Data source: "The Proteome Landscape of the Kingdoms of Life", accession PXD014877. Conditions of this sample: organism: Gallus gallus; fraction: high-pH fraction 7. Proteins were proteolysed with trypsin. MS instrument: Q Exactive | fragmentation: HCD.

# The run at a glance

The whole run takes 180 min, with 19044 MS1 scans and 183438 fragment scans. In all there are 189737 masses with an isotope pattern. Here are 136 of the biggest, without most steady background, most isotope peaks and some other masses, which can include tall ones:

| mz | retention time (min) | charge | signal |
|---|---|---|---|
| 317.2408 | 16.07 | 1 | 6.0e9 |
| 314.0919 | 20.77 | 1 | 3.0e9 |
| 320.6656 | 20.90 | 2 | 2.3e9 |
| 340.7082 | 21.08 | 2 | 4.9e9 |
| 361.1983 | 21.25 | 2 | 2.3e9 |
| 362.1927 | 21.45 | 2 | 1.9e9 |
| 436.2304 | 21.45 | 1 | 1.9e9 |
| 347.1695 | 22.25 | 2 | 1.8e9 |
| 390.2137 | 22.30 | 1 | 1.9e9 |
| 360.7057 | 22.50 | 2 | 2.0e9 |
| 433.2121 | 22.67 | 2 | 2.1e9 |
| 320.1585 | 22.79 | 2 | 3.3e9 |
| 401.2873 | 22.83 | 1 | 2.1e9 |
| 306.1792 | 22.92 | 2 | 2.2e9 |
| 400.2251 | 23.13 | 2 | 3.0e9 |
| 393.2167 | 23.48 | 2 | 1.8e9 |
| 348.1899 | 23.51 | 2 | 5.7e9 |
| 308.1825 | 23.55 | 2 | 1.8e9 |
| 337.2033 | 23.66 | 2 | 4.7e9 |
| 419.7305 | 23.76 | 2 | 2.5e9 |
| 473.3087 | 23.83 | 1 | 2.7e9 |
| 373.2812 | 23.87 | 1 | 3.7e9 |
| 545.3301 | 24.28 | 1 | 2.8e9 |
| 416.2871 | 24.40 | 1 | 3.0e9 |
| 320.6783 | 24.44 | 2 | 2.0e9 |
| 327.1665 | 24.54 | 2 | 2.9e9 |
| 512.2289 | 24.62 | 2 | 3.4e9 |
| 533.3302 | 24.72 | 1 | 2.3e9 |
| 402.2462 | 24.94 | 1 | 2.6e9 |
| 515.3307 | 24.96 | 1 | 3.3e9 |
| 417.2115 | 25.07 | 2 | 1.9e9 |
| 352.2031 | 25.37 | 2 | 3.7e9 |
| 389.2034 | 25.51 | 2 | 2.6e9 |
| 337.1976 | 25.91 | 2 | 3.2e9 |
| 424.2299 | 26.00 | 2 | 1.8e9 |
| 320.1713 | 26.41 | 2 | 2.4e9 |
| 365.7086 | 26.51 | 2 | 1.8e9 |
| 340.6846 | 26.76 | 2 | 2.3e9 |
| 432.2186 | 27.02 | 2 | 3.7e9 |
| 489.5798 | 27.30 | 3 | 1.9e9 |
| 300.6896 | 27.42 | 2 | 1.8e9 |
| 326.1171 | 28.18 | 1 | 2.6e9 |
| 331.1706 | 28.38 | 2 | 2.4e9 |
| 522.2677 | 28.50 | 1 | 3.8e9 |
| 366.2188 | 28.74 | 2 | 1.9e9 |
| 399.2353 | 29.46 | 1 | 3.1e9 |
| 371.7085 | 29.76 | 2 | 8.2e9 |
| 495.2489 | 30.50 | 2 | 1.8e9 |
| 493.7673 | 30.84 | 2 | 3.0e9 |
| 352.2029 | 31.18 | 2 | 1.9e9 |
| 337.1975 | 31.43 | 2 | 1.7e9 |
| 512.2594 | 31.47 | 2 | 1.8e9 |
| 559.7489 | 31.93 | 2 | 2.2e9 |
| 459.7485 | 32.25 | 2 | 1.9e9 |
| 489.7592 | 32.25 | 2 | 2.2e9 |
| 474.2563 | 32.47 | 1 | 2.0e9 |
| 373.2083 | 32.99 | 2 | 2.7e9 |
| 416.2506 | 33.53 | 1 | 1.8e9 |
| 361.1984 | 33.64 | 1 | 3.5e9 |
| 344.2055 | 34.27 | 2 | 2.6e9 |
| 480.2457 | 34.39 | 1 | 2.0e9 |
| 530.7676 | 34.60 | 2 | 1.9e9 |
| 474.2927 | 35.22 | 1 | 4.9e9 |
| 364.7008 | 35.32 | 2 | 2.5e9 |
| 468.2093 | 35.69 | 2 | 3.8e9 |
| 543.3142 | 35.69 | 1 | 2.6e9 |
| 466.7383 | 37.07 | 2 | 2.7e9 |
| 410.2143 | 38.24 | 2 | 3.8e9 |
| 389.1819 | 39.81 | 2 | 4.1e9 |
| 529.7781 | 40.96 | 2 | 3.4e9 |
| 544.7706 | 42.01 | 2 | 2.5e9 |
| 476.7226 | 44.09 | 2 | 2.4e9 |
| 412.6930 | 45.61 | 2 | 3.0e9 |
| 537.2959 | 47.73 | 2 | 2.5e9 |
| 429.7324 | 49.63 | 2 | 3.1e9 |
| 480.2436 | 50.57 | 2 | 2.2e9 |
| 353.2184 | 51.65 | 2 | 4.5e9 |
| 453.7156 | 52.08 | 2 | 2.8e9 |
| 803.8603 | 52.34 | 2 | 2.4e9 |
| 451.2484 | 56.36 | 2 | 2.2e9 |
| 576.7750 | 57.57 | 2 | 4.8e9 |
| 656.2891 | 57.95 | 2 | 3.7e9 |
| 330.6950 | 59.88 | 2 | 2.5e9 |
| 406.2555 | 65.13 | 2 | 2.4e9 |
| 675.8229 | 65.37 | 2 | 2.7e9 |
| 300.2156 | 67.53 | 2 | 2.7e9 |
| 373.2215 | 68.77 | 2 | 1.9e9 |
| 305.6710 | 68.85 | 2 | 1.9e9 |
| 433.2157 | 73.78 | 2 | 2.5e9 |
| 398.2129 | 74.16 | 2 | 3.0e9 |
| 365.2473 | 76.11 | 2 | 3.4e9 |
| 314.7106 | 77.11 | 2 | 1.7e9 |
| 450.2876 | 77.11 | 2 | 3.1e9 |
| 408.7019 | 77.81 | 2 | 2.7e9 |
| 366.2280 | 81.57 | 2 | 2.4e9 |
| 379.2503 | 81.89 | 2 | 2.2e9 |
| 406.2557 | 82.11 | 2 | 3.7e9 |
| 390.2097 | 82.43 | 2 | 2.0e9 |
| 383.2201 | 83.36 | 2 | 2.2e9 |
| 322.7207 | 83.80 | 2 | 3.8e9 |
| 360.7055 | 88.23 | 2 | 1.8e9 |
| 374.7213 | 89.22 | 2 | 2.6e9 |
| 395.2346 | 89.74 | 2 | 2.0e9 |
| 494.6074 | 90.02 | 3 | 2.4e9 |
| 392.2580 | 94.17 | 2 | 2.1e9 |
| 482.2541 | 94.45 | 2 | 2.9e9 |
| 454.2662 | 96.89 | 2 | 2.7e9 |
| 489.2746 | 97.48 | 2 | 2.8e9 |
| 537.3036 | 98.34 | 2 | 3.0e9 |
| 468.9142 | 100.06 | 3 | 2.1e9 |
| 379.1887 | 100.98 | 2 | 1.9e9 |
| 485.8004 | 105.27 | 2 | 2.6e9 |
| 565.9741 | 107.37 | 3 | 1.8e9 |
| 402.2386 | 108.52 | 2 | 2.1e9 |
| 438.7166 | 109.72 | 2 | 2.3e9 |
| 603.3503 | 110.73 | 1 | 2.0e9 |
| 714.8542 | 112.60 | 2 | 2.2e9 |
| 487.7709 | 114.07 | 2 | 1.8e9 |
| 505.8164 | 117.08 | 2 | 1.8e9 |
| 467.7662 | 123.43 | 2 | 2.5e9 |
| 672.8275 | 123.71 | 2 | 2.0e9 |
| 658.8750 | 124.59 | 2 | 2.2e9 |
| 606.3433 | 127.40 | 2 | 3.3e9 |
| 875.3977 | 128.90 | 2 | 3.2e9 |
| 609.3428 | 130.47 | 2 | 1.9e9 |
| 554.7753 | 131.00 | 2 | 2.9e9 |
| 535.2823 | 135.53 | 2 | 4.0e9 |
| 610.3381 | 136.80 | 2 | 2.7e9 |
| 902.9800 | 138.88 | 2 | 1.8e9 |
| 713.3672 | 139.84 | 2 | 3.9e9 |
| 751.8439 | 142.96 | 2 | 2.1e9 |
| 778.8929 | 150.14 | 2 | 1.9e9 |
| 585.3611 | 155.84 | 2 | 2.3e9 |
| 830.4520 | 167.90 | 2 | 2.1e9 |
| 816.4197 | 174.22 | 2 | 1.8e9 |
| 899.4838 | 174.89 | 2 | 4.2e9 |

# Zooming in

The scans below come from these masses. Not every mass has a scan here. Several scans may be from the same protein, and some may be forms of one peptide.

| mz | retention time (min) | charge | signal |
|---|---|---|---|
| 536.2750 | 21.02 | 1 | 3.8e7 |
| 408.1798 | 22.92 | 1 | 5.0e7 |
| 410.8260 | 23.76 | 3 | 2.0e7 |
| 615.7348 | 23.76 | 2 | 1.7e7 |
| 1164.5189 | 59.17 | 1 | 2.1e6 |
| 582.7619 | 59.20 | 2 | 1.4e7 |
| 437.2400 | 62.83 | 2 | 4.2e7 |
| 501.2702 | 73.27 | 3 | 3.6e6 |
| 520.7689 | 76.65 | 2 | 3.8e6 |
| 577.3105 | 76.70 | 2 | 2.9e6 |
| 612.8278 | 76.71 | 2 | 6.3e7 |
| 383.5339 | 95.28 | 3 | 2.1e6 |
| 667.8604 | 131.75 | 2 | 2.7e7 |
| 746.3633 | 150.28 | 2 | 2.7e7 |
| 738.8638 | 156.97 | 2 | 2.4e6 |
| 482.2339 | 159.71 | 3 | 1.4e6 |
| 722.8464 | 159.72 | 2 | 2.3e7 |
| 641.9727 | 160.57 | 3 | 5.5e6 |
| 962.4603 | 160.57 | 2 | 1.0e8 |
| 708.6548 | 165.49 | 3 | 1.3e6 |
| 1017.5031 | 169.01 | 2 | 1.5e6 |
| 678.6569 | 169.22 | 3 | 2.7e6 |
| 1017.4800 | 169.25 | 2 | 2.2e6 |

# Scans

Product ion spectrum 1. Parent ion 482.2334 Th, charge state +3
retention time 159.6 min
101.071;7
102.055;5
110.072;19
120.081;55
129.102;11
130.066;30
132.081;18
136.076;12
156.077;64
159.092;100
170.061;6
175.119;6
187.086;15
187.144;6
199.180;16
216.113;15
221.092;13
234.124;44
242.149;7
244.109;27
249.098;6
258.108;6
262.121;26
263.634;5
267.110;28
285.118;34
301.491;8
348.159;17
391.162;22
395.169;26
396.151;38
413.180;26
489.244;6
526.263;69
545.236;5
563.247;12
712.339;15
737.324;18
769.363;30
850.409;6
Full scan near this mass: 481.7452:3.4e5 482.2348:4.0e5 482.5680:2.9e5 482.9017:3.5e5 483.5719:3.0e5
Leading candidate: NFEATLGWLQEH
Confidence in the match: 0.99
Fragment assignments: y1 at 156.08, y2 at 285.12, y3 at 413.18, y4 at 526.26, y4(2+) at 263.63, y5 at 712.34, y6 at 769.36, b2 at 262.12, b3 at 391.16, b5 at 563.25, y2-H2O at 267.11, y3-H2O at 395.17, y3-NH3 at 396.15, y5-NH3(2+) at 348.16, b2-H2O at 244.11, b5-H2O at 545.24, a2 at 234.12, int. LQ at 242.15, int. QE at 258.11, immonium Q at 101.07, immonium E at 102.06, immonium H at 110.07, immonium F at 120.08, immonium W at 159.09

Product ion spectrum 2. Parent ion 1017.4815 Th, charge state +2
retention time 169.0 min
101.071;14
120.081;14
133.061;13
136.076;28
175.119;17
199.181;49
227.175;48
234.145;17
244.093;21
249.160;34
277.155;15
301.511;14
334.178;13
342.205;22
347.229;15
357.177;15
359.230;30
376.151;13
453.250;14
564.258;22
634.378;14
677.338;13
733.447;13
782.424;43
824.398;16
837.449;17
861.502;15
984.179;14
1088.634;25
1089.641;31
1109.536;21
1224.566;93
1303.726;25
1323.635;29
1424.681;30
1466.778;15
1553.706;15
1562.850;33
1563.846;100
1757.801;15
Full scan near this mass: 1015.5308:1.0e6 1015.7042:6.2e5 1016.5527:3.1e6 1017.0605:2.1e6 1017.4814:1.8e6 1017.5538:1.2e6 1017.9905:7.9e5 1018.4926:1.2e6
Leading candidate: YIGFETVN[Deamidated]GDIFIC[Carbamidomethyl]TQR
Confidence in the match: 0.99
Fragment assignments: y1 at 175.12, y4 at 564.26, y5 at 677.34, y6 at 824.40, y9 at 1109.54, y10 at 1224.57, y11 at 1323.64, y12 at 1424.68, y13 at 1553.71, y15 at 1757.80, b2 at 277.16, b3 at 334.18, a2 at 249.16, immonium Q at 101.07, immonium F at 120.08, immonium Y at 136.08

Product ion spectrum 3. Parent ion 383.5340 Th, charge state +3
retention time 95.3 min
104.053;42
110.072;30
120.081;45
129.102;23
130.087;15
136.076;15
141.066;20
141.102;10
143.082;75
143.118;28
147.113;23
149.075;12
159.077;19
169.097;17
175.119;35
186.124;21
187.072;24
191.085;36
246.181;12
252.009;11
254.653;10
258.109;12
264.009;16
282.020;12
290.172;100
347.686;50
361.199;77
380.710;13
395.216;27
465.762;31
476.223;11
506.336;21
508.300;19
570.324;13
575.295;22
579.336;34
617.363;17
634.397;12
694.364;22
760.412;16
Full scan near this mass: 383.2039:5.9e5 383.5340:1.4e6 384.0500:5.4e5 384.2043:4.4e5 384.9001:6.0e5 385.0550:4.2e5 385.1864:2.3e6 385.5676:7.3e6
Leading candidate: SMGLK[Carbamidomethyl]VDWR
Confidence in the match: 0.90
Fragment assignments: y1 at 175.12, y2 at 361.20, y3 at 476.22, y4 at 575.30, y5 at 760.41, y5(2+) at 380.71, y7(2+) at 465.76, a2 at 191.09, immonium M at 104.05

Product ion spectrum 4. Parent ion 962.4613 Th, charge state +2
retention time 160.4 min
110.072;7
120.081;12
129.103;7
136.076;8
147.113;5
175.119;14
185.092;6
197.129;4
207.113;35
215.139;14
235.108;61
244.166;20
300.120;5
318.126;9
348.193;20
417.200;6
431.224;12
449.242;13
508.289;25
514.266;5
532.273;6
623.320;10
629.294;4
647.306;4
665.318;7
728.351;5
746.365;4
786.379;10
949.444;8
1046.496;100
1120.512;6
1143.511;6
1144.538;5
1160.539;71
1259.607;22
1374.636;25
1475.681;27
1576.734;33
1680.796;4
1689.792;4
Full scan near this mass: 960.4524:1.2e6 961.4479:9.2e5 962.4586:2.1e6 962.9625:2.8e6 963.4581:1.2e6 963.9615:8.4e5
Leading candidate: SFITTDVNPYYDSFVR
Confidence in the match: 0.99
Fragment assignments: y1 at 175.12, y4 at 508.29, y5 at 623.32, y6 at 786.38, y7 at 949.44, y8 at 1046.50, y9 at 1160.54, y10 at 1259.61, y11 at 1374.64, y12 at 1475.68, y13 at 1576.73, b2 at 235.11, b3 at 348.19, b4 at 449.24, b6 at 665.32, y9-NH3 at 1143.51, b5-H2O at 532.27, b6-H2O at 647.31, a2 at 207.11, int. IT-H2O at 197.13, int. IT at 215.14, int. TTDV at 417.20, immonium F at 120.08, immonium Y at 136.08

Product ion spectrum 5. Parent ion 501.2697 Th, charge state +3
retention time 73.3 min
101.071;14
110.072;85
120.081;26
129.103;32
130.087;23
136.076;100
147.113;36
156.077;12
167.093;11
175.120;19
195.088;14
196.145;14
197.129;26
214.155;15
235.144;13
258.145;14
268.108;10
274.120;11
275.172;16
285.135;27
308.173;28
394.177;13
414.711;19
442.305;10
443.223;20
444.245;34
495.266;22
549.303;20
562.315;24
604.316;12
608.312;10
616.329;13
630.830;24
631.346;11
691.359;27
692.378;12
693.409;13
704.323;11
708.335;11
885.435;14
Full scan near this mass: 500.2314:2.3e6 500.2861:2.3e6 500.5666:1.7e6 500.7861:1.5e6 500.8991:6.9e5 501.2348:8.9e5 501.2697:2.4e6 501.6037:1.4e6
Leading candidate: QLYVLGHEAMK[Carbamidomethyl]R
Confidence in the match: 0.70
Competing matches: QLYVLGHEAM[Carbamidomethyl]KR (0.05)
These differ only in where the modification sits.
Fragment assignments, assuming the first: y1 at 175.12, y4 at 562.32, y5 at 691.36, y6(2+) at 414.71, y7 at 885.44, y7(2+) at 443.22, y9(2+) at 549.30, y10(2+) at 630.83, a1 at 101.07, a2 at 214.16, precursor-H2O(3+) at 495.27, int. GH-CO at 167.09, int. GH at 195.09, int. LGH at 308.17, immonium H at 110.07, immonium Y at 136.08

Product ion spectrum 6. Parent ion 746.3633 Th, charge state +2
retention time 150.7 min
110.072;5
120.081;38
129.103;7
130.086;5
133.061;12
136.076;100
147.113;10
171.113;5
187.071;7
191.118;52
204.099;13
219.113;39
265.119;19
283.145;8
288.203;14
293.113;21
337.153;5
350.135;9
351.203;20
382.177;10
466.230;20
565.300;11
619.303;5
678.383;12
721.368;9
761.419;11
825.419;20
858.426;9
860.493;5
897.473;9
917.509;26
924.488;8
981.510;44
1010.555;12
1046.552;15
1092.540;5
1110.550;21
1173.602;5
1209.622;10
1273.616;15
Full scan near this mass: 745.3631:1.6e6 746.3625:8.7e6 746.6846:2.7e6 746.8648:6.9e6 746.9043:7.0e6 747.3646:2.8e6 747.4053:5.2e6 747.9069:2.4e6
Leading candidate: AFYEGVM[Oxidation]LVDGFK
Confidence in the match: 0.99
Fragment assignments: y1 at 147.11, y3 at 351.20, y4 at 466.23, y5 at 565.30, y6 at 678.38, y7 at 825.42, y8 at 924.49, y9 at 981.51, y10 at 1110.55, y11 at 1273.62, b2 at 219.11, b3 at 382.18, y1-H2O at 129.10, y1-NH3 at 130.09, y7-CH4SO at 761.42, y8-CH4SO at 860.49, y9-CH4SO at 917.51, y10-CH4SO at 1046.55, y10-H2O at 1092.54, y11-CH4SO at 1209.62, a2 at 191.12, int. EG at 187.07, int. YE-CO at 265.12, int. YE at 293.11, int. YEG at 350.14, immonium F at 120.08, immonium Y at 136.08

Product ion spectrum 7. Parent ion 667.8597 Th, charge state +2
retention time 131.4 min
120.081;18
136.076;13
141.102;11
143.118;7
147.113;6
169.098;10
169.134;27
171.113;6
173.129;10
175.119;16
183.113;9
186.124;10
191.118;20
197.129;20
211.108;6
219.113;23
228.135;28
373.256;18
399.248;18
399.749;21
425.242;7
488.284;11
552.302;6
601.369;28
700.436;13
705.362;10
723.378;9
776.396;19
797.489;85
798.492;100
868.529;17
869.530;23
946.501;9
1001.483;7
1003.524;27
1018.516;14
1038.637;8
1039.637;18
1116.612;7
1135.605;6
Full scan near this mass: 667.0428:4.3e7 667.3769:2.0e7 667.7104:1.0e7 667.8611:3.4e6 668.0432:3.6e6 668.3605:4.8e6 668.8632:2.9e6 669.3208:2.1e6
Leading candidate: AFIGGLAAQEVMK
Confidence in the match: 0.99
Fragment assignments: y1 at 147.11, y6 at 705.36, y7 at 776.40, y9 at 946.50, y10 at 1003.52, y11 at 1116.61, b2 at 219.11, a2 at 191.12, immonium F at 120.08

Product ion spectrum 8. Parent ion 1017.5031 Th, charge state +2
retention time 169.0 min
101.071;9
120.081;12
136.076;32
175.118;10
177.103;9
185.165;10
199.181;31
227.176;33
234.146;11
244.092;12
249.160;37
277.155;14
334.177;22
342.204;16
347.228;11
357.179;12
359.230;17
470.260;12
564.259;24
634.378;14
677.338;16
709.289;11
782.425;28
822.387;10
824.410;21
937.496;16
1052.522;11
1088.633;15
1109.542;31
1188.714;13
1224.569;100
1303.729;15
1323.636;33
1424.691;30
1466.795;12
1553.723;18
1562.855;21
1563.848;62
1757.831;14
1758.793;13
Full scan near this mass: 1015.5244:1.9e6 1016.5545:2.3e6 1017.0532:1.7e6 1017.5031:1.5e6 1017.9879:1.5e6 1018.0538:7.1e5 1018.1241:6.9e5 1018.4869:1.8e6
The same precursor as scan 2 and at about the same time. Shared peaks include scan 2's y5, y6, y9, y10, y11, y12, y13 and y15.
Leading candidate: YIGFETVN[Deamidated]GDIFIC[Carbamidomethyl]TQR
Confidence in the match: 0.90
Fragment assignments: y1 at 175.12, y4 at 564.26, y5 at 677.34, y6 at 824.41, y7 at 937.50, y8 at 1052.52, y9 at 1109.54, y10 at 1224.57, y11 at 1323.64, y12 at 1424.69, y13 at 1553.72, y15 at 1757.83, b2 at 277.16, b3 at 334.18, a2 at 249.16, immonium Q at 101.07, immonium F at 120.08, immonium Y at 136.08

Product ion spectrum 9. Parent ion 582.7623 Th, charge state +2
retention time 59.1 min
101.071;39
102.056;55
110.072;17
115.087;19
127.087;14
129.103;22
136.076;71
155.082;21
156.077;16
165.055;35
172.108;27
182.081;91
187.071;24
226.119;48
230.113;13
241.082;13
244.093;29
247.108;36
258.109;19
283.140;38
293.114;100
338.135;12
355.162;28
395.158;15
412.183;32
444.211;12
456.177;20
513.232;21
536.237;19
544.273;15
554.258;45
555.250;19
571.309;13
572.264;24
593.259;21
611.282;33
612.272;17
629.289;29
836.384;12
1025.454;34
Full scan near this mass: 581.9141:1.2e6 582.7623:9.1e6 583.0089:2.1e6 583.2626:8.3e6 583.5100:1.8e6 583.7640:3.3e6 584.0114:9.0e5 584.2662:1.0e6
Leading candidate: QTGEGVGPQEY
Confidence in the match: 0.90
Fragment assignments: y1 at 182.08, y4 at 536.24, y5 at 593.26, b2 at 230.11, b6 at 572.26, b7 at 629.29, y2-H2O at 293.11, b5-NH3 at 456.18, b6-H2O at 554.26, b6-NH3 at 555.25, b7-H2O at 611.28, b7-NH3 at 612.27, b9-H2O at 836.38, a1 at 101.07, a6 at 544.27, int. GP-CO at 127.09, int. GP at 155.08, int. GE at 187.07, int. PQ at 226.12, int. GEG at 244.09, int. QE at 258.11, int. GPQ at 283.14, int. PQE at 355.16, int. GPQE at 412.18, immonium E at 102.06, immonium Y at 136.08

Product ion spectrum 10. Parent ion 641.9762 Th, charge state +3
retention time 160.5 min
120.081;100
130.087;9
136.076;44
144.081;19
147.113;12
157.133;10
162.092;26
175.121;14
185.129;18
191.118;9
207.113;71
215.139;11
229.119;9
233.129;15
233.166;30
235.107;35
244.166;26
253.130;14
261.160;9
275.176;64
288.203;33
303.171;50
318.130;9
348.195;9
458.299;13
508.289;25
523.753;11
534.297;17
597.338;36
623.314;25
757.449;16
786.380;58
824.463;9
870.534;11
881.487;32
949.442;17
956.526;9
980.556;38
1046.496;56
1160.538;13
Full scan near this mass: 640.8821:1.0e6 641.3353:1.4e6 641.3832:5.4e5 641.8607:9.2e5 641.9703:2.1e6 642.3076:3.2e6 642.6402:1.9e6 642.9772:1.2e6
Same neutral mass as scan 4, at another charge and at about the same time. Recurring here: that scan's b3, y1, y4, y5, y6, y7, y8 and y9.
Leading candidate: SFITTDVNPYYDSFVR
Confidence in the match: 0.99
Fragment assignments: y1 at 175.12, y4 at 508.29, y5 at 623.31, y6 at 786.38, y7 at 949.44, y8 at 1046.50, y8(2+) at 523.75, y9 at 1160.54, b2 at 235.11, b3 at 348.20, a2 at 207.11, int. IT at 215.14, int. FI-CO at 233.17, int. FI at 261.16, int. TTD at 318.13, immonium F at 120.08, immonium Y at 136.08

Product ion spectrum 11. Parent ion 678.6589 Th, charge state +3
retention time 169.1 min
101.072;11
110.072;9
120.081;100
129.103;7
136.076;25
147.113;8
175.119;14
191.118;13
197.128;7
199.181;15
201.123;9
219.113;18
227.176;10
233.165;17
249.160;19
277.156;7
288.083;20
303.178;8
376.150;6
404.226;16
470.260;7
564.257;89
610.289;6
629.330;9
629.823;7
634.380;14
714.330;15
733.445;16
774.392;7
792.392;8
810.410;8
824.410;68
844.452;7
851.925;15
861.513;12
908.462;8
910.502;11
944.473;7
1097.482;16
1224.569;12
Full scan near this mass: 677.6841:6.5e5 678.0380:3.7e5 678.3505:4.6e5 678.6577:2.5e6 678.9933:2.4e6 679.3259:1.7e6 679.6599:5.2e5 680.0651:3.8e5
The same neutral mass as scan 2, at another charge and at about the same time. Recurring here: scan 2's b2, y1, y4, y6 and y10.
Leading candidate: YIGFETVN[Deamidated]GDIFIC[Carbamidomethyl]TQR
Confidence in the match: 0.90
Fragment assignments: y1 at 175.12, y2 at 303.18, y3 at 404.23, y4 at 564.26, y6 at 824.41, y10 at 1224.57, b2 at 277.16, b5 at 610.29, b7 at 810.41, b10 at 1097.48, b7-H2O at 792.39, a2 at 249.16, int. TV at 201.12, int. N[Deamidated]GD at 288.08, immonium Q at 101.07, immonium F at 120.08, immonium Y at 136.08

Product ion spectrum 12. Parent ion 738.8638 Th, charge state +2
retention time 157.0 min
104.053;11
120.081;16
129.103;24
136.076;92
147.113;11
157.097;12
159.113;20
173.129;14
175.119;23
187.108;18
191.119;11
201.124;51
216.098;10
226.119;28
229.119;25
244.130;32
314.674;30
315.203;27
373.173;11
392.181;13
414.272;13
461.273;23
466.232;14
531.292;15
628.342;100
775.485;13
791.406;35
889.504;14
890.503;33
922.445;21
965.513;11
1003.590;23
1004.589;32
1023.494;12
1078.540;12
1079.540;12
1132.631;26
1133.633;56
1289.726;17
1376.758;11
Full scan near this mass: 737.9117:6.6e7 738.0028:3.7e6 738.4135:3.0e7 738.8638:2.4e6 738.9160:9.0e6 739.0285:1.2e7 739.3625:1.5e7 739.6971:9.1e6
Leading candidate: AFYEGVMLVDGFK via the M+1 peak
Confidence in the match: 0.50
Fragment assignments: y1 at 147.11, y4 at 466.23, y9 at 965.51, y1-H2O at 129.10, y7-H2O at 791.41, a2 at 191.12, immonium M at 104.05, immonium F at 120.08, immonium Y at 136.08

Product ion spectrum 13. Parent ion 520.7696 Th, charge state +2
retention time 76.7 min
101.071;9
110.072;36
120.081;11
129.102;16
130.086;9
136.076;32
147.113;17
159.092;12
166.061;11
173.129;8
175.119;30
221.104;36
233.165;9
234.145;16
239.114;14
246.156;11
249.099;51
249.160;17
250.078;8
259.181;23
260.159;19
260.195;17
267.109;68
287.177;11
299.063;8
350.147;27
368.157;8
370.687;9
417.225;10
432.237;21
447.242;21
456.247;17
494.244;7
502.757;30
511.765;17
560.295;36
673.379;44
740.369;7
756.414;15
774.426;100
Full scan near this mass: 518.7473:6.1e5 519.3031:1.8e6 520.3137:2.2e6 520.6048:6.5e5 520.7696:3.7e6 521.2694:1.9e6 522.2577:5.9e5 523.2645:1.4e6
Leading candidate: EHTLQWAR
Confidence in the match: 0.50
Competing matches: EHTIQWAR (0.50)
The I/L forms fit the peaks equally well.
Fragment assignments, assuming the first: y1 at 175.12, y2 at 246.16, y3 at 432.24, y4 at 560.30, y5 at 673.38, y6 at 774.43, y7(2+) at 456.25, b2 at 267.11, b3 at 368.16, y6-H2O at 756.41, y7-H2O(2+) at 447.24, b2-H2O at 249.10, b3-H2O at 350.15, a2 at 239.11, precursor-H2O(2+) at 511.77, immonium Q at 101.07, immonium H at 110.07, immonium W at 159.09

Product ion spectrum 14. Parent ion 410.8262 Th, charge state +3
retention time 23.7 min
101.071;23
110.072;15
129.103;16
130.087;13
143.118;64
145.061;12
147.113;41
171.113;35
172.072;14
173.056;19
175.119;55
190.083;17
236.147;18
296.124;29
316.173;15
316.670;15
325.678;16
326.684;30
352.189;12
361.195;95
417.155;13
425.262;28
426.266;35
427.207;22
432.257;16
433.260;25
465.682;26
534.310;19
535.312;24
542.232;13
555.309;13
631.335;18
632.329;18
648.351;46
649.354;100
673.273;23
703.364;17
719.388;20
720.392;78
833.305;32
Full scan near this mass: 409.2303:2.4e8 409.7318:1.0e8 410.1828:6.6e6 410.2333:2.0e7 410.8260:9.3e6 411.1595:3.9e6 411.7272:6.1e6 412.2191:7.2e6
Leading candidate: DGQPC[Carbamidomethyl]MDHDR
Confidence in the match: 0.99
Fragment assignments: y1 at 175.12, y3 at 427.21, y4 at 542.23, y5 at 673.27, y6 at 833.31, y6(2+) at 417.16, y7(2+) at 465.68, b2 at 173.06, a2 at 145.06, immonium Q at 101.07, immonium H at 110.07

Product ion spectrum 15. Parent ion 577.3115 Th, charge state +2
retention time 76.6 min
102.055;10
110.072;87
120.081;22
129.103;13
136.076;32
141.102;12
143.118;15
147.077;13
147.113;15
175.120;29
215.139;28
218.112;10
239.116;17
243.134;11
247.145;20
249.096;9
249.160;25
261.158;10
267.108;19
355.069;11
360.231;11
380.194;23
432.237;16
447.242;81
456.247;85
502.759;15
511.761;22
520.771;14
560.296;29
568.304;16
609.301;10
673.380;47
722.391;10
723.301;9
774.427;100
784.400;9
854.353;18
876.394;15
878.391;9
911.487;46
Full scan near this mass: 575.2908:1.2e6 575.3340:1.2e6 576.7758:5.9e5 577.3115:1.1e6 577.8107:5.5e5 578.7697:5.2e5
Leading candidate: IEHTLQWAR
Confidence in the match: 0.85
Competing matches: IEHTIQWAR (0.15)
The I/L forms fit the peaks equally well.
Fragment assignments, assuming the first: y1 at 175.12, y3 at 432.24, y4 at 560.30, y5 at 673.38, y6 at 774.43, y7 at 911.49, y7(2+) at 456.25, y8(2+) at 520.77, b2 at 243.13, b3 at 380.19, b6 at 722.39, y7-H2O(2+) at 447.24, y8-H2O(2+) at 511.76, a2 at 215.14, precursor-H2O(2+) at 568.30, int. HT at 239.12, int. EH at 267.11, immonium E at 102.06, immonium H at 110.07

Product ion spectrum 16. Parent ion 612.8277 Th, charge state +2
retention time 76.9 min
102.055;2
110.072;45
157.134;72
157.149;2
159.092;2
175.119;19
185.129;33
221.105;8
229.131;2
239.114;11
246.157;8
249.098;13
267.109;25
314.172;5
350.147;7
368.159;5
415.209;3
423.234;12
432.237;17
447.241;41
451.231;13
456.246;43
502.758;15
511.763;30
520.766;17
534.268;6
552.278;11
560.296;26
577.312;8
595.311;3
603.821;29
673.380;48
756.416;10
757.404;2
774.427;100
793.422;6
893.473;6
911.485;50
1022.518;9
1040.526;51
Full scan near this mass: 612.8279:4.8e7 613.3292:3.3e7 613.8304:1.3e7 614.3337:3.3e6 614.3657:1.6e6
Leading candidate: AIEHTIQWAR
Confidence in the match: 0.50
Competing matches: AIEHTLQWAR (0.50)
The I/L forms fit the peaks equally well.
Fragment assignments, assuming the first: y1 at 175.12, y2 at 246.16, y3 at 432.24, y4 at 560.30, y5 at 673.38, y6 at 774.43, y7 at 911.49, y7(2+) at 456.25, y8 at 1040.53, y8(2+) at 520.77, y9(2+) at 577.31, b2 at 185.13, b3 at 314.17, b4 at 451.23, b5 at 552.28, b7 at 793.42, y2-NH3 at 229.13, y3-NH3 at 415.21, y6-H2O at 756.42, y6-NH3 at 757.40, y7-H2O at 893.47, y7-H2O(2+) at 447.24, y8-H2O at 1022.52, y8-H2O(2+) at 511.76, b5-H2O at 534.27, a2 at 157.13, a4 at 423.23, precursor-H2O(2+) at 603.82, int. HT-H2O at 221.11, int. HT at 239.11, int. EH-H2O at 249.10, int. EH at 267.11, int. EHT-H2O at 350.15, int. EHT at 368.16, immonium E at 102.06, immonium H at 110.07, immonium W at 159.09

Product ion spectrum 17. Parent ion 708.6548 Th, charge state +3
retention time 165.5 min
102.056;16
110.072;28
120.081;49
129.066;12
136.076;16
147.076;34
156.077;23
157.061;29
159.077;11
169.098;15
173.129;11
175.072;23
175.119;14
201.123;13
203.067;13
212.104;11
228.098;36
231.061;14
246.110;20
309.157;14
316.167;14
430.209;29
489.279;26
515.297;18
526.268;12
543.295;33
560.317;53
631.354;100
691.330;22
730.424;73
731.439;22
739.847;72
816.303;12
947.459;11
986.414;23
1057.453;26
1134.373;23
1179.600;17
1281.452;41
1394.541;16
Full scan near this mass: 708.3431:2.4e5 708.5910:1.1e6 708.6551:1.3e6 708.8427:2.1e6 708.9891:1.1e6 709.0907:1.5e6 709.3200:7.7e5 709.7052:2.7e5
Leading candidate: DDDSNFH[Carbamidomethyl]MDFIVAASNLR
Confidence in the match: 0.30
Fragment assignments: y1 at 175.12, y4 at 489.28, y5 at 560.32, y6 at 631.35, y7 at 730.42, y16(2+) at 947.46, b2 at 231.06, b9 at 1134.37, b10 at 1281.45, b11 at 1394.54, y5-NH3 at 543.30, a2 at 203.07, int. AS at 159.08, immonium H at 110.07, immonium F at 120.08

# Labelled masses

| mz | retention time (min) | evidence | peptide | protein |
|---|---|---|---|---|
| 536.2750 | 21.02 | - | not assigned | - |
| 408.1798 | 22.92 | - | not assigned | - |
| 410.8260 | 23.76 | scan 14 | DGQPC[Carbamidomethyl]MDHDR | LARS (or a close relative) |
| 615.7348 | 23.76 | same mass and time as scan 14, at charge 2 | DGQPC[Carbamidomethyl]MDHDR | LARS (or a close relative) |
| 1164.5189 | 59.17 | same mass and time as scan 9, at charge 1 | QTGEGVGPQEY | LARS |
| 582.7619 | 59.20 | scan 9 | QTGEGVGPQEY | LARS |
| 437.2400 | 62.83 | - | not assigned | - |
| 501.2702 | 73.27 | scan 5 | QLYVLGHEAMK[Carbamidomethyl]R (uncertain) | UBA1, if the peptide is right |
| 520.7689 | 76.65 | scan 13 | EHTLQWAR (I or L uncertain) | UBA1 (or a close relative) |
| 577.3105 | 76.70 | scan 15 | IEHTLQWAR | UBA1 (or a close relative) |
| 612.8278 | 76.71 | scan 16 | AIEHTIQWAR (I or L uncertain) | UBA1 (or a close relative) |
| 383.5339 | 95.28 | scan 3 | SMGLK[Carbamidomethyl]VDWR | LARS |
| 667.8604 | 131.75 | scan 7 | AFIGGLAAQEVMK | UBA1 |
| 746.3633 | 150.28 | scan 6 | AFYEGVM[Oxidation]LVDGFK | LARS |
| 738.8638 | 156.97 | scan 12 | AFYEGVMLVDGFK via the M+1 peak (uncertain) | LARS, if the peptide is right |
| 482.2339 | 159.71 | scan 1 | NFEATLGWLQEH | LARS |
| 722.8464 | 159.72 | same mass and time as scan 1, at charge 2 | NFEATLGWLQEH | LARS |
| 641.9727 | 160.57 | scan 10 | SFITTDVNPYYDSFVR | LARS |
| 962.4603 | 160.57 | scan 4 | SFITTDVNPYYDSFVR | LARS |
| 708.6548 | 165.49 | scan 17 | DDDSNFH[Carbamidomethyl]MDFIVAASNLR (only a guess) | UBA1 (or a close relative), if the peptide is right |
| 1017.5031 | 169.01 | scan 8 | YIGFETVN[Deamidated]GDIFIC[Carbamidomethyl]TQR | LARS |
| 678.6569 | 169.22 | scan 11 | YIGFETVN[Deamidated]GDIFIC[Carbamidomethyl]TQR | LARS |
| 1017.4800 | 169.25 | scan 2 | YIGFETVN[Deamidated]GDIFIC[Carbamidomethyl]TQR | LARS |

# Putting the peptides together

- Scans 1, 2, 3, 4, 6, 8, 9, 10, 11 and 14: 7 peptides of Leucine--tRNA ligase, cytoplasmic (LARS, A0A8V0Z3U7). These scans cover residues 236-244, 246-261, 286-306, 355-371, 513-525 and 602-613 of its 1218 residues. 1 of the peptides could also come from a close relative. Scan 12 may belong here too.
- Scans 7, 13, 15 and 16: 4 peptides of Ubiquitin-like modifier-activating enzyme 1 (UBA1, P22314, Homo sapiens). These scans cover residues 399-411 and 640-649 of its 1058 residues. 3 of the peptides could also come from a close relative. Scans 5 and 17 may belong here too.